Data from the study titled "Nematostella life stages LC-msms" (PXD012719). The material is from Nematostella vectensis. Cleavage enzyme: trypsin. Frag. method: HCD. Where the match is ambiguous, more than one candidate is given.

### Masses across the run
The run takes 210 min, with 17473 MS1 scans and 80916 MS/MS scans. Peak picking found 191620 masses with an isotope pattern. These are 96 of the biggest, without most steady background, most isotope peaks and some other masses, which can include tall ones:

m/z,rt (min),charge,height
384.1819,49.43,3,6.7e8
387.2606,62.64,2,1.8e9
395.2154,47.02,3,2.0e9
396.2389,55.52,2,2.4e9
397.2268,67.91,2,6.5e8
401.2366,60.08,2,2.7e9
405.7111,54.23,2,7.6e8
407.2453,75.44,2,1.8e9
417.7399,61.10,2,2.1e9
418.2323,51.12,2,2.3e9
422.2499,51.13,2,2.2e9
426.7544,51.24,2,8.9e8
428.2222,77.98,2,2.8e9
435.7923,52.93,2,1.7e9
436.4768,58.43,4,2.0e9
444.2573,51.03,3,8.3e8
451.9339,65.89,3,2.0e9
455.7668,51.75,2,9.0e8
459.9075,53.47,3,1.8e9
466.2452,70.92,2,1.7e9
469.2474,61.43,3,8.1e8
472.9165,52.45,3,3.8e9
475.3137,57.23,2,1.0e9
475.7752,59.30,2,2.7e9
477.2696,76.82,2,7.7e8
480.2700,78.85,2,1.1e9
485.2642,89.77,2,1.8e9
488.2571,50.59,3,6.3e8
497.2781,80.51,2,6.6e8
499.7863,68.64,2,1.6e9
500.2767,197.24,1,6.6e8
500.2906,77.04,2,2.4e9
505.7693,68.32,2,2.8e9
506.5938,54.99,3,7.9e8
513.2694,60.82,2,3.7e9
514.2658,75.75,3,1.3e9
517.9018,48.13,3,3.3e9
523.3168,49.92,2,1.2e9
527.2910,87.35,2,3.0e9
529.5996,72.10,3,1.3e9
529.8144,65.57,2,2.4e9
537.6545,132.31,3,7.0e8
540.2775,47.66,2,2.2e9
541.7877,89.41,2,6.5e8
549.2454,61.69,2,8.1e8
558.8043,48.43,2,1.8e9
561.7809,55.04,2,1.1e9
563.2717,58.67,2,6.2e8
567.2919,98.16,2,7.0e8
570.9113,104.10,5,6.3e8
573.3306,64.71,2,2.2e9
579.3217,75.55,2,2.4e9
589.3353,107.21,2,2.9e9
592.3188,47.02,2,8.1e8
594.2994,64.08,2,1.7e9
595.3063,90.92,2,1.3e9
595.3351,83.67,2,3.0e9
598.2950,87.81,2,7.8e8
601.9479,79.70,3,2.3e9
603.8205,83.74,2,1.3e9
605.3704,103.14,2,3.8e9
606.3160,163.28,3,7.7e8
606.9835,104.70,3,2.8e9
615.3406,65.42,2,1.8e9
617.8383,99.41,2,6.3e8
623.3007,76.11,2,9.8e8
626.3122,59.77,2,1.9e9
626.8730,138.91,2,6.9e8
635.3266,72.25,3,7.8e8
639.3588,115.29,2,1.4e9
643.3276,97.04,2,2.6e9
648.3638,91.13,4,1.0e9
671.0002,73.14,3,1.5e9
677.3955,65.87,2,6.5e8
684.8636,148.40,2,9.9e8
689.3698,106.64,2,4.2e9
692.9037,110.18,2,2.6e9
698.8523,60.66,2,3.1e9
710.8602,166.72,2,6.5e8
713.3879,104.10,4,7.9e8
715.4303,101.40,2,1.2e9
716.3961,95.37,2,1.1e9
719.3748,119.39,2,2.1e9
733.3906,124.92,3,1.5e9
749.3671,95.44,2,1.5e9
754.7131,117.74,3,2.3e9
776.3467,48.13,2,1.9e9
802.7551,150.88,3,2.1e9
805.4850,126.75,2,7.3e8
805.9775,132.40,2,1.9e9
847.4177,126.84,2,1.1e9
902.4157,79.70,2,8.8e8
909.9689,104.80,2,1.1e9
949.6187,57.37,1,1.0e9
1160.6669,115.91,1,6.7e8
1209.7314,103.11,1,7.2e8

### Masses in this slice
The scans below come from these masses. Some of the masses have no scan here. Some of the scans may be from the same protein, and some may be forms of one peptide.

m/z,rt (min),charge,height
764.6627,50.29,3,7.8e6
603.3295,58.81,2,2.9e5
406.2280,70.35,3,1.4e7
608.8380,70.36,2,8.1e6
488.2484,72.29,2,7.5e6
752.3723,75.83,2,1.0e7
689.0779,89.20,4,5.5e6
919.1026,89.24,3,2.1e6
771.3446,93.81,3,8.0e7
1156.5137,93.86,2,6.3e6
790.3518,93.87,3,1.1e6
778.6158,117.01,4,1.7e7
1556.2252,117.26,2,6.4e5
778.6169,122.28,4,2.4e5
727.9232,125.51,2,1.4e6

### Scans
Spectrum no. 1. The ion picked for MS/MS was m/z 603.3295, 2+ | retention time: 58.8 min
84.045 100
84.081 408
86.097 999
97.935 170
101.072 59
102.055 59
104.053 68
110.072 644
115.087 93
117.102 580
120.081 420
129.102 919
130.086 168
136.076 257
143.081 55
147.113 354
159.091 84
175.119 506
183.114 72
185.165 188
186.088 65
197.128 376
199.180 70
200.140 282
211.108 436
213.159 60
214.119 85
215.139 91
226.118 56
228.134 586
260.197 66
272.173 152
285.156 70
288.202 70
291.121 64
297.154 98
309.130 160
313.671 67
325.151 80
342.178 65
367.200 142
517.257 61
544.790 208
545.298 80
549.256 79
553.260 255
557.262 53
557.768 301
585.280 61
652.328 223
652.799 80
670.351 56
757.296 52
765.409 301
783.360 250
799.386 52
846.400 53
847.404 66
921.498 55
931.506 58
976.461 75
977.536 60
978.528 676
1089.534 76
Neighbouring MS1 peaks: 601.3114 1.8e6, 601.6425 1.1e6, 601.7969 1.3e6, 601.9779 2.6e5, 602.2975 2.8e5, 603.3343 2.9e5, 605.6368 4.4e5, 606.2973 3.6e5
Fragment assignments:
y(1)+: 147.113
y(3)+: 367.200
y(5)+: 553.260
y(6)+: 652.328
y(7)+: 765.409
y(9)+: 921.498
y(10)+: 978.528
b(2)+: 228.134
b(3)+: 285.156
b(4)+: 342.178
y(1)-H2O+: 129.102
y(1)-NH3+: 130.086
b(2)-NH3+: 211.108
b(4)-NH3+: 325.151
a(2)+: 200.140
internal GGV: 214.119
immonium Q-NH3: 84.045
immonium K-NH3: 84.081
immonium L/I: 86.097
immonium Q: 101.072
immonium Y: 136.076
Call: VQGGVIVAN[+0.9840]GYK
Match probability: 0.98
Source protein: 3-keto-disaccharide hydrolase domain-containing protein (NEMVEDRAFT_v1g246689, A7SQ30)

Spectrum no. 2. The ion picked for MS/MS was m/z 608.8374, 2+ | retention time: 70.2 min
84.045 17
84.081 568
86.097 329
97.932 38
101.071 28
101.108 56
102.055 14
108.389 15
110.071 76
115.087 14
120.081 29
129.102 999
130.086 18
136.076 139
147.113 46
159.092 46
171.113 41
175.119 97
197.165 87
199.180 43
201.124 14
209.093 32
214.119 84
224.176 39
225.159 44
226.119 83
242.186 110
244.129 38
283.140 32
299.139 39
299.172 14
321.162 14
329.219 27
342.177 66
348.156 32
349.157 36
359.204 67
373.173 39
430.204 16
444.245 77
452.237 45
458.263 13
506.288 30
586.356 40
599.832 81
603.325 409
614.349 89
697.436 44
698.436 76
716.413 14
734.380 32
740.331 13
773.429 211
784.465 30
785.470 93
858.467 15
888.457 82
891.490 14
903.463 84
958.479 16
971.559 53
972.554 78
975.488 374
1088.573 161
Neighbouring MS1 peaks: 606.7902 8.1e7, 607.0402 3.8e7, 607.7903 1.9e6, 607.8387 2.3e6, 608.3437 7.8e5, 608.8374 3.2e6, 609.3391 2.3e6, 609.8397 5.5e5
Fragment assignments:
y(1)+: 175.119
y(3)+: 359.204
y(5)+: 603.325
y(6)+: 716.413
y(7)+: 773.429
y(8)+: 888.457
y(9)+: 975.488
y(10)+: 1088.573
b(2)+: 242.186
b(3)+: 329.219
b(4)+: 444.245
b(6)+: 614.349
b(8)+: 858.467
y(3)-NH3+: 342.177
b(2)-H2O+: 224.176
b(2)-NH3+: 225.159
a(1)+: 101.108
a(6)+: 586.356
p-H2O++: 599.832
internal GL: 171.113
internal LS: 201.124
internal LSDG: 373.173
immonium K-NH3: 84.081
immonium L/I: 86.097
immonium F: 120.081
Call: KLSDGLPFPSR
Match probability: 0.99
Source protein: 3-keto-disaccharide hydrolase domain-containing protein (NEMVEDRAFT_v1g246689, A7SQ30)

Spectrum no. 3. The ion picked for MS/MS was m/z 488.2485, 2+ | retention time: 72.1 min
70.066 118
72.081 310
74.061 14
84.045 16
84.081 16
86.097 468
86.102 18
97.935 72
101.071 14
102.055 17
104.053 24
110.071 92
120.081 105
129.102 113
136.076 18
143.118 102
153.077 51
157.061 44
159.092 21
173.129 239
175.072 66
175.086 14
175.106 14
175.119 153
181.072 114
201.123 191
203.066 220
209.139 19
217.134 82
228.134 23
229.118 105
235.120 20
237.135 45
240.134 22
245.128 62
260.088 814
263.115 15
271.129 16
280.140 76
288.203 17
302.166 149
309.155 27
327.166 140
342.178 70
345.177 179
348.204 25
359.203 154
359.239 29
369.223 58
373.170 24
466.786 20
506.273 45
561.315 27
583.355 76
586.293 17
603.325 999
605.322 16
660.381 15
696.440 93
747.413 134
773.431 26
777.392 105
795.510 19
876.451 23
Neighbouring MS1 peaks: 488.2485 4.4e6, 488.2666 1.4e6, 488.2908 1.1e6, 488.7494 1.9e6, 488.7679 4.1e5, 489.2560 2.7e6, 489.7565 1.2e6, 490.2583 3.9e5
Compared with scan 2, the neutral mass is about 241.18 Da lighter. Shared peaks include scan 2's y(1)+, y(3)+, y(5)+ and y(7)+. Shifted by that mass: that scan's b(4)+ to 203.066 (b(2)+ here), b(6)+ to 373.170 (b(4)+ here).
Fragment assignments:
y(1)+: 175.119
y(3)+: 359.203
y(4)+: 506.273
y(5)+: 603.325
y(5)++: 302.166
y(7)+: 773.431
b(2)+: 203.066
b(3)+: 260.088
b(4)+: 373.170
y(3)-NH3+: 342.178
y(5)-NH3+: 586.293
a(2)+: 175.072
a(4)+: 345.177
internal PF-CO: 217.134
internal PF: 245.128
immonium P: 70.066
immonium L/I: 86.097
immonium F: 120.081
Call: SDGLPFPSR
Match probability: 0.99
Source protein: 3-keto-disaccharide hydrolase domain-containing protein (NEMVEDRAFT_v1g246689, A7SQ30)

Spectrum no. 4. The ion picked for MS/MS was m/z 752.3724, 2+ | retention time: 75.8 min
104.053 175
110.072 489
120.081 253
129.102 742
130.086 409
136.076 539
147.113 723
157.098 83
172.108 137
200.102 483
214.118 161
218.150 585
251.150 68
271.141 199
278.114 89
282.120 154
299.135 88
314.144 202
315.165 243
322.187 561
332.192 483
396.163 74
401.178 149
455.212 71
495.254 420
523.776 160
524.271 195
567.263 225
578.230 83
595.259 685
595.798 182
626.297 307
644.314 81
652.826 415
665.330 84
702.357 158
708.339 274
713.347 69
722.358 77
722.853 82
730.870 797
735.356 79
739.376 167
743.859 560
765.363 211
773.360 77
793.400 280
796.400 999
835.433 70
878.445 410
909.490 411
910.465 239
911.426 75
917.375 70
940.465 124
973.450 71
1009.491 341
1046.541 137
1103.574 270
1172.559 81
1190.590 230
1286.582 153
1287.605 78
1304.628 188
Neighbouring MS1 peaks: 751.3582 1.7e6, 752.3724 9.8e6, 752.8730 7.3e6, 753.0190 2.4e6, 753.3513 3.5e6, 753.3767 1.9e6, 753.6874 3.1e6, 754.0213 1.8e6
Fragment assignments:
y(1)+: 147.113
y(2)+: 218.150
y(3)+: 332.192
y(4)+: 495.254
y(5)+: 626.297
y(6)+: 739.376
y(7)+: 796.400
y(8)+: 909.490
y(9)+: 1046.541
y(9)++: 523.776
y(10)+: 1103.574
y(11)+: 1190.590
y(11)++: 595.798
y(12)+: 1304.628
y(12)++: 652.826
y(13)++: 702.357
b(2)+: 200.102
b(3)+: 314.144
b(4)+: 401.178
b(6)+: 595.259
b(7)+: 708.339
b(8)+: 765.363
b(9)+: 878.445
b(10)+: 1009.491
b(11)+: 1172.559
b(12)+: 1286.582
y(1)-H2O+: 129.102
y(1)-NH3+: 130.086
y(3)-NH3+: 315.165
y(6)-NH3+: 722.358
y(12)-NH3+: 1287.605
y(12)-NH3++: 644.314
b(6)-NH3+: 578.230
a(2)+: 172.108
a(6)+: 567.263
p-NH3++: 743.859
internal VN: 214.118
internal HL: 251.150
internal YN: 278.114
internal SGH: 282.120
internal NSGH: 396.163
immonium M: 104.053
immonium H: 110.072
immonium Y: 136.076
Call: [+43.0058]-GVNSGHLGLMYNAK
Match probability: 0.85
Source protein: 3-keto-disaccharide hydrolase domain-containing protein (NEMVEDRAFT_v1g246689, A7SQ30)

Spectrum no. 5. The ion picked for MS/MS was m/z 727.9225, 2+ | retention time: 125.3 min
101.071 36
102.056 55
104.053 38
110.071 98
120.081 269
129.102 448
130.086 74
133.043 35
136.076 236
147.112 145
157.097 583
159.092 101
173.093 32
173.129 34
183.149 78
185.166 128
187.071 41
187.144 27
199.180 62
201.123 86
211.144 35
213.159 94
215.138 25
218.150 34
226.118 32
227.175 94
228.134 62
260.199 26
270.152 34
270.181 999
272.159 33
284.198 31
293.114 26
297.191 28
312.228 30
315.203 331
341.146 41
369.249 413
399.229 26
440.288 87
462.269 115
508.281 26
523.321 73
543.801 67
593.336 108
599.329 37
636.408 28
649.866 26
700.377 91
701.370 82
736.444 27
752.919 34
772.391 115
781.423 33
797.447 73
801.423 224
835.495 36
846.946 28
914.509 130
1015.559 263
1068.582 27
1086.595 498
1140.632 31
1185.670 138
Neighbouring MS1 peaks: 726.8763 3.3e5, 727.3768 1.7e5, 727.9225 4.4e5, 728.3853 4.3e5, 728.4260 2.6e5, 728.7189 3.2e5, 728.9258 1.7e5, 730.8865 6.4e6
Fragment assignments:
y(1)+: 147.112
y(2)+: 218.150
y(3)+: 315.203
y(4)+: 462.269
y(5)+: 599.329
y(6)+: 700.377
y(7)+: 801.423
y(8)+: 914.509
y(9)+: 1015.559
y(9)++: 508.281
y(10)+: 1086.595
y(10)++: 543.801
y(11)+: 1185.670
y(11)++: 593.336
b(1)+: 157.097
b(2)+: 270.181
b(3)+: 369.249
b(4)+: 440.288
b(10)+: 1140.632
y(1)-NH3+: 130.086
y(2)-NH3+: 201.123
y(3)-H2O+: 297.191
y(10)-H2O+: 1068.582
b(5)-H2O+: 523.321
b(6)-H2O+: 636.408
a(1)+: 129.102
internal AT: 173.093
internal LV-CO: 185.166
internal TI-CO: 187.144
internal LV: 213.159
internal TI: 215.138
internal VAT: 272.159
internal LVA: 284.198
immonium H: 110.071
immonium F: 120.081
Call: [+43.0058]-ILVATITTHFPAK
Match probability: 0.90
Source protein: 3-keto-disaccharide hydrolase domain-containing protein (NEMVEDRAFT_v1g246689, A7SQ30)

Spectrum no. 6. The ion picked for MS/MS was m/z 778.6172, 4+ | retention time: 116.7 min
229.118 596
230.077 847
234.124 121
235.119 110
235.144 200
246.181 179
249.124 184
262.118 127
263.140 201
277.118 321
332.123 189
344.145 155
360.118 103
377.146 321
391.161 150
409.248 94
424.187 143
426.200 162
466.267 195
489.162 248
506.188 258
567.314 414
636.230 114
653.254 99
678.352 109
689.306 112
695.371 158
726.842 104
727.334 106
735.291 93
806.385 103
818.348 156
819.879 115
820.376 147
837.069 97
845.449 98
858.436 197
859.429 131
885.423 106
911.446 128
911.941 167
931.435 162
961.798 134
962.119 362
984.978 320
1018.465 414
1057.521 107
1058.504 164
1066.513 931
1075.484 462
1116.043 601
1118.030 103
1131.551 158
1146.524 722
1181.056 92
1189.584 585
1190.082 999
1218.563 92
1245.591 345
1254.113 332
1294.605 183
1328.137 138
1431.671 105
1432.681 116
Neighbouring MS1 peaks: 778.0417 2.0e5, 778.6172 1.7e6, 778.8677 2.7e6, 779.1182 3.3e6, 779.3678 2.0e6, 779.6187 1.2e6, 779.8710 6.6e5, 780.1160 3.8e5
Fragment assignments:
y(2)+: 246.181
y(3)+: 409.248
y(4)+: 466.267
y(5)+: 567.314
y(6)+: 695.371
y(7)+: 858.436
y(8)+: 1018.465
y(9)+: 1075.484
y(10)+: 1146.524
y(11)+: 1245.591
y(12)+: 1431.671
y(15)++: 911.446
y(16)++: 984.978
y(17)++: 1066.513
y(18)++: 1116.043
y(19)++: 1189.584
y(20)++: 1254.113
y(21)+++: 885.423
b(2)+: 229.118
b(3)+: 344.145
y(6)-NH3+: 678.352
internal DN: 230.077
internal NF-CO: 234.124
internal PH: 235.119
internal VY-CO: 235.144
internal FE-CO: 249.124
internal NF: 262.118
internal VY: 263.140
internal FE: 277.118
internal DNF: 377.146
internal NFE: 391.161
internal FEF: 424.187
internal DNFE: 506.188
y(15)++ M+1: 911.941
y(19)++ M+1: 1190.082
y(12)+ M+1: 1432.681
Call: DIDNFEFVYFRPHWVAGC[+57.0215]YQTGYVK
Match probability: 0.99
Source protein: 3-keto-disaccharide hydrolase domain-containing protein (NEMVEDRAFT_v1g246689, A7SQ30)

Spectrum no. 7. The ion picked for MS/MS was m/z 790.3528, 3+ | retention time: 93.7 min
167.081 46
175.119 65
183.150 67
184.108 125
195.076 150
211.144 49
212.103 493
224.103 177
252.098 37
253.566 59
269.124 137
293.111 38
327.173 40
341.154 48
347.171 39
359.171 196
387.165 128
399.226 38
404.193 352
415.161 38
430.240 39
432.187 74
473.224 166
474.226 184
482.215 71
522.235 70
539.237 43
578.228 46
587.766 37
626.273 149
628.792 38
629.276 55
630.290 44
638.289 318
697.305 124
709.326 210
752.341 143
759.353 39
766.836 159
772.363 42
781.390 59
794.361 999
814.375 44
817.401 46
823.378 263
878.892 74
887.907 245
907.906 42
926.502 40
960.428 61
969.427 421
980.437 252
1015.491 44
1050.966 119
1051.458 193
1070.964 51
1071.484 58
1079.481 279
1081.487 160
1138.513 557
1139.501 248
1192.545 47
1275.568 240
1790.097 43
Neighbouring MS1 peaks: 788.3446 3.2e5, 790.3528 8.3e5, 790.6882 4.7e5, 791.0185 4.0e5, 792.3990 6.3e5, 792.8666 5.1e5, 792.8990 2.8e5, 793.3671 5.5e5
Fragment assignments:
y(1)+: 175.119
y(3)+: 482.215
y(4)+: 539.237
y(5)+: 626.273
y(6)+: 697.305
y(7)+: 794.361
y(8)+: 980.437
y(9)+: 1081.487
y(10)+: 1138.513
y(11)+: 1275.568
y(11)++: 638.289
y(13)++: 709.326
y(14)++: 766.836
y(15)++: 823.378
y(16)++: 887.907
y(17)++: 969.427
y(18)++: 1050.966
y(19)++: 1079.481
y(20)+++: 752.341
b(2)+: 212.103
b(3)+: 269.124
b(4)+: 432.187
y(11)-H2O++: 629.276
y(15)-H2O++: 814.375
y(16)-H2O++: 878.892
y(17)-H2O++: 960.428
y(19)-NH3++: 1070.964
a(2)+: 184.108
a(4)+: 404.193
internal YE: 293.111
Call: [+57.0215]-GPGYYELDAAHGTWPASGFC[+57.0215]R
Match probability: 0.50
Source protein: 3-keto-disaccharide hydrolase domain-containing protein (NEMVEDRAFT_v1g246689, A7SQ30), if the peptide is right

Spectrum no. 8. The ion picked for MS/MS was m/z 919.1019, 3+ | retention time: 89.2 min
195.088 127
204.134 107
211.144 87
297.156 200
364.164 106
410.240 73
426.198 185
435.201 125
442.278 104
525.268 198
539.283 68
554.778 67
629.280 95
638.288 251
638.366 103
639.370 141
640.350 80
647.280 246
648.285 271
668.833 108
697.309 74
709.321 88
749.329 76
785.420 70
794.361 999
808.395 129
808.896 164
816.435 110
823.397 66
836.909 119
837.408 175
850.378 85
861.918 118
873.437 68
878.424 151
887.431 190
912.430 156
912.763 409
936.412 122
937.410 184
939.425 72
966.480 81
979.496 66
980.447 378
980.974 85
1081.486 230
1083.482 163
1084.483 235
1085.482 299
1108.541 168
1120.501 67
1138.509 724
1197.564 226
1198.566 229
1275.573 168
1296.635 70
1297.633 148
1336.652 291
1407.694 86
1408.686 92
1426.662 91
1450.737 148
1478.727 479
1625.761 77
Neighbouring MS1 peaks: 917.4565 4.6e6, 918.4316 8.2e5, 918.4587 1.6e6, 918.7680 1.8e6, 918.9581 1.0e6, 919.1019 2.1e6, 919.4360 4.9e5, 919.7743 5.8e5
Fragment assignments:
y(6)+: 697.309
y(7)+: 794.361
y(8)+: 980.447
y(9)+: 1081.486
y(10)+: 1138.509
y(11)+: 1275.573
y(11)++: 638.288
y(13)++: 709.321
b(4)+: 442.278
b(8)+: 816.435
b(9)+: 979.496
b(10)+: 1108.541
b(10)++: 554.778
b(12)+: 1336.652
b(12)++: 668.833
b(13)+: 1407.694
b(14)+: 1478.727
b(15)++: 808.395
b(16)++: 836.909
b(17)++: 887.431
y(10)-H2O+: 1120.501
y(11)-H2O++: 629.280
b(17)-H2O++: 878.424
a(14)+: 1450.737
p-H2O+++: 912.430
p-NH3+++: 912.763
internal HG: 195.088
b(15)++ M+1: 808.896
b(16)++ M+1: 837.408
b(13)+ M+1: 1408.686
Call: ATLRGPGYYELDAAHGTWPASGFC[+57.0215]R as its M+2 isotope
Match probability: 0.99
Source protein: 3-keto-disaccharide hydrolase domain-containing protein (NEMVEDRAFT_v1g246689, A7SQ30)

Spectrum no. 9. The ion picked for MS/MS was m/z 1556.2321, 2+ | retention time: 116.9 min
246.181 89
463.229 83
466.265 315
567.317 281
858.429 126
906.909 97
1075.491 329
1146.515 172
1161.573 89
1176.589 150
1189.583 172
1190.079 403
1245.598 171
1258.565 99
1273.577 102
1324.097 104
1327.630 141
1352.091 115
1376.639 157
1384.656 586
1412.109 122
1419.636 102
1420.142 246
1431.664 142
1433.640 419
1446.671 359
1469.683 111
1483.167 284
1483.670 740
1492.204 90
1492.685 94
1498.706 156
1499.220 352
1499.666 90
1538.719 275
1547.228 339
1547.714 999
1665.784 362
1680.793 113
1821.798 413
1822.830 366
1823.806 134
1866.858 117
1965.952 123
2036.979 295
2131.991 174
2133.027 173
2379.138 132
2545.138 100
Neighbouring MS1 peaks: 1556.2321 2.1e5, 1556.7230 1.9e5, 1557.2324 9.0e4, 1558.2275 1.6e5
The same neutral mass as scan 6, at another charge and at about the same time. Shared peaks include scan 6's y(4)+, y(5)+, y(7)+, y(9)+, y(10)+, y(11)+, y(12)+ and y(19)++.
Fragment assignments:
y(2)+: 246.181
y(4)+: 466.265
y(5)+: 567.317
y(7)+: 858.429
y(9)+: 1075.491
y(10)+: 1146.515
y(11)+: 1245.598
y(12)+: 1431.664
y(14)+: 1665.784
y(17)+: 2131.991
y(19)++: 1189.583
y(21)++: 1327.630
y(22)++: 1384.656
y(24)++: 1498.706
b(11)+: 1446.671
b(13)+: 1680.793
b(14)+: 1866.858
b(15)+: 1965.952
b(16)+: 2036.979
b(20)+: 2545.138
b(22)++: 1352.091
b(23)++: 1433.640
b(24)++: 1483.167
p-H2O++: 1547.228
p-NH3++: 1547.714
y(19)++ M+1: 1190.079
b(24)++ M+1: 1483.670
y(24)++ M+1: 1499.220
Call: DIDNFEFVYFRPHWVAGC[+57.0215]YQTGYVK
Match probability: 0.99
Source protein: 3-keto-disaccharide hydrolase domain-containing protein (NEMVEDRAFT_v1g246689, A7SQ30)

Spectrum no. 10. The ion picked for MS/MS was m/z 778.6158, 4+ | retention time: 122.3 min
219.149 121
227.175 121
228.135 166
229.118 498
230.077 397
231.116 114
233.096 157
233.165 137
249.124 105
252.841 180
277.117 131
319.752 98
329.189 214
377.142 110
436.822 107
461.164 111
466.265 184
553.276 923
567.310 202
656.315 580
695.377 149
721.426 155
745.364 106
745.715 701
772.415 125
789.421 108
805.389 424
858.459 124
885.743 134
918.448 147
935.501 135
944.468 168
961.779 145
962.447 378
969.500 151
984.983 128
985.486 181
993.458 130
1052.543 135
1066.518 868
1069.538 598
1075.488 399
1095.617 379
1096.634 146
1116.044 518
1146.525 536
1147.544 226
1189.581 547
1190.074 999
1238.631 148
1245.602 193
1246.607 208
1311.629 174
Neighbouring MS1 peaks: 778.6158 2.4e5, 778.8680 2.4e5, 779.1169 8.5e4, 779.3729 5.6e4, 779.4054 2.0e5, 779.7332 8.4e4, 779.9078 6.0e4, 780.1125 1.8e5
The same precursor as scan 6, but 6 min later. The peaks in common include scan 6's y(6)+, y(9)+, y(10)+, y(11)+, y(16)++, y(17)++, y(18)++ and y(19)++.
Fragment assignments:
y(4)+: 466.265
y(5)+: 567.310
y(6)+: 695.377
y(9)+: 1075.488
y(10)+: 1146.525
y(11)+: 1245.602
y(16)++: 984.983
y(17)++: 1066.518
y(18)++: 1116.044
y(19)++: 1189.581
y(23)+++: 961.779
b(2)+: 229.118
internal VAG: 228.135
internal DNF: 377.142
y(16)++ M+1: 985.486
y(19)++ M+1: 1190.074
y(11)+ M+1: 1246.607
Call: DIDNFEFVYFRPHWVAGC[+57.0215]YQTGYVK
Match probability: 0.90
Source protein: 3-keto-disaccharide hydrolase domain-containing protein (NEMVEDRAFT_v1g246689, A7SQ30)

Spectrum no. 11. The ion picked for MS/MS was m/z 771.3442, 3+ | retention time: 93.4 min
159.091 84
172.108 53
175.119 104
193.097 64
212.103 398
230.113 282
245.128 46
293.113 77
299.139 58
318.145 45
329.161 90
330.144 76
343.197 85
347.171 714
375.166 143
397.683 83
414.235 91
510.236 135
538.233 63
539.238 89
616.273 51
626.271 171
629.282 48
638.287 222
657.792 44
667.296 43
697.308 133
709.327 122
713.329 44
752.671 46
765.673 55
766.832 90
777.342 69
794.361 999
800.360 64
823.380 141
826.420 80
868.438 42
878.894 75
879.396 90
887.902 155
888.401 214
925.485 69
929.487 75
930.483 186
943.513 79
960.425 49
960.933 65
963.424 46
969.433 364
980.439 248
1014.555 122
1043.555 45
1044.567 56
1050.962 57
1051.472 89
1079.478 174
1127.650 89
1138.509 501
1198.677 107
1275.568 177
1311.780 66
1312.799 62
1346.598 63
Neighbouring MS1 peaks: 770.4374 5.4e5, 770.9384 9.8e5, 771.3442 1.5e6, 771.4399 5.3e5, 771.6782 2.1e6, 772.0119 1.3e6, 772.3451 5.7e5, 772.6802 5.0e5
Fragment assignments:
y(1)+: 175.119
y(4)+: 539.238
y(5)+: 626.271
y(6)+: 697.308
y(7)+: 794.361
y(7)++: 397.683
y(8)+: 980.439
y(10)+: 1138.509
y(11)+: 1275.568
y(11)++: 638.287
y(12)+: 1346.598
y(13)++: 709.327
y(14)++: 766.832
y(15)++: 823.380
y(16)++: 887.902
y(17)++: 969.433
y(18)++: 1050.962
y(19)++: 1079.478
b(3)+: 212.103
b(4)+: 375.166
b(5)+: 538.233
b(12)++: 616.273
y(11)-H2O++: 629.282
y(16)-H2O++: 878.894
y(16)-NH3++: 879.396
y(17)-H2O++: 960.425
b(13)-H2O++: 657.792
a(4)+: 347.171
a(5)+: 510.236
p-NH3+++: 765.673
internal YE: 293.113
internal PGY: 318.145
immonium W: 159.091
y(16)++ M+1: 888.401
y(17)-H2O++ M+1: 960.933
y(18)++ M+1: 1051.472
Call: GPGYYELDAAHGTWPASGFC[+57.0215]R
Match probability: 0.99
Source protein: 3-keto-disaccharide hydrolase domain-containing protein (NEMVEDRAFT_v1g246689, A7SQ30)

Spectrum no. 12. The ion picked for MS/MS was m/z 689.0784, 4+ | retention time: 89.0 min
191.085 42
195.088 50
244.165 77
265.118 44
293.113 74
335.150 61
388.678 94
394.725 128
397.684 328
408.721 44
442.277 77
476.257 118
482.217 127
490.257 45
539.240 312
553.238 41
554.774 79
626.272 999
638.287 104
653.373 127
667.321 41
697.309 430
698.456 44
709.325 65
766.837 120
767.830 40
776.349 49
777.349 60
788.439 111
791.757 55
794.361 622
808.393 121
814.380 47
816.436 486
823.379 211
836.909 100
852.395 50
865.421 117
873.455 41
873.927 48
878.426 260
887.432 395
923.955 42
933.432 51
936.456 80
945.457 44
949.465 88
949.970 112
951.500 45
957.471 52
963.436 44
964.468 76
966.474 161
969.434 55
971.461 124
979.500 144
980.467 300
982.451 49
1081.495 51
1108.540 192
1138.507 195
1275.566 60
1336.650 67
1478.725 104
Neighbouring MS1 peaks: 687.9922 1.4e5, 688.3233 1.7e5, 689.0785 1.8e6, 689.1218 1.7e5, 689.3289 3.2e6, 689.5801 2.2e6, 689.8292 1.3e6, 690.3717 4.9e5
Against scan 11, the neutral mass is about 441.27 Da heavier. The peaks in common include scan 11's y(7)++, y(10)+, y(11)+, y(11)++, y(13)++, y(14)++, y(15)++ and y(17)++. Moved by the same mass, divided by the ion's charge: scan 11's b(3)+ to 653.373 (b(7)+ here), b(4)+ to 816.436 (b(8)+ here), b(5)+ to 979.500 (b(9)+ here), b(12)++ to 836.909 (b(16)++ here).
Fragment assignments:
y(2)+: 335.150
y(3)+: 482.217
y(4)+: 539.240
y(5)+: 626.272
y(6)+: 697.309
y(7)+: 794.361
y(7)++: 397.684
y(9)+: 1081.495
y(10)+: 1138.507
y(11)+: 1275.566
y(11)++: 638.287
y(13)++: 709.325
y(14)++: 766.837
y(15)++: 823.379
y(17)++: 969.434
b(4)+: 442.277
b(7)+: 653.373
b(8)+: 816.436
b(8)++: 408.721
b(9)+: 979.500
b(9)++: 490.257
b(10)+: 1108.540
b(10)++: 554.774
b(12)+: 1336.650
b(14)+: 1478.725
b(15)++: 808.393
b(16)++: 836.909
b(17)++: 887.432
b(18)++: 980.467
y(7)-H2O+: 776.349
y(7)-H2O++: 388.678
y(15)-H2O++: 814.380
b(17)-H2O++: 878.426
b(18)-H2O++: 971.461
a(8)+: 788.439
a(9)+: 951.500
internal HG: 195.088
internal YE-CO: 265.118
internal YE: 293.113
Call: ATLRGPGYYELDAAHGTWPASGFC[+57.0215]R
Match probability: 0.99
Source protein: 3-keto-disaccharide hydrolase domain-containing protein (NEMVEDRAFT_v1g246689, A7SQ30)

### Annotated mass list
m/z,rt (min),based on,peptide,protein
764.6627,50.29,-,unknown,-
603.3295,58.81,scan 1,VQGGVIVAN[+0.9840]GYK,3-keto-disaccharide hydrolase domain-containing protein (A7SQ30)
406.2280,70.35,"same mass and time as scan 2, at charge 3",KLSDGLPFPSR,3-keto-disaccharide hydrolase domain-containing protein (A7SQ30)
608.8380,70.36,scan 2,KLSDGLPFPSR,3-keto-disaccharide hydrolase domain-containing protein (A7SQ30)
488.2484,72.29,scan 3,SDGLPFPSR,3-keto-disaccharide hydrolase domain-containing protein (A7SQ30)
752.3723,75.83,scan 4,[+43.0058]-GVNSGHLGLMYNAK,3-keto-disaccharide hydrolase domain-containing protein (A7SQ30)
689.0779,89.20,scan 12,ATLRGPGYYELDAAHGTWPASGFC[+57.0215]R,3-keto-disaccharide hydrolase domain-containing protein (A7SQ30)
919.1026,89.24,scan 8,ATLRGPGYYELDAAHGTWPASGFC[+57.0215]R as its M+2 isotope,3-keto-disaccharide hydrolase domain-containing protein (A7SQ30)
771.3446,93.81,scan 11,GPGYYELDAAHGTWPASGFC[+57.0215]R,3-keto-disaccharide hydrolase domain-containing protein (A7SQ30)
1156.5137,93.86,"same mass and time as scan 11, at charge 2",GPGYYELDAAHGTWPASGFC[+57.0215]R,3-keto-disaccharide hydrolase domain-containing protein (A7SQ30)
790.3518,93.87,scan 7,[+57.0215]-GPGYYELDAAHGTWPASGFC[+57.0215]R (only a guess),"3-keto-disaccharide hydrolase domain-containing protein (A7SQ30), if the peptide is right"
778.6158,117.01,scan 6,DIDNFEFVYFRPHWVAGC[+57.0215]YQTGYVK,3-keto-disaccharide hydrolase domain-containing protein (A7SQ30)
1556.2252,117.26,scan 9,DIDNFEFVYFRPHWVAGC[+57.0215]YQTGYVK,3-keto-disaccharide hydrolase domain-containing protein (A7SQ30)
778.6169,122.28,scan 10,DIDNFEFVYFRPHWVAGC[+57.0215]YQTGYVK,3-keto-disaccharide hydrolase domain-containing protein (A7SQ30)
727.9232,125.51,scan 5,[+43.0058]-ILVATITTHFPAK,3-keto-disaccharide hydrolase domain-containing protein (A7SQ30)

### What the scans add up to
- Scans 1, 2, 3, 4, 5, 6, 8, 9, 10, 11 and 12: 8 peptides of 3-keto-disaccharide hydrolase domain-containing protein (NEMVEDRAFT_v1g246689, A7SQ30). These scans cover residues 347-371, 383-393, 397-421 and 447-485 of its 748 residues. Scan 7 may belong here too.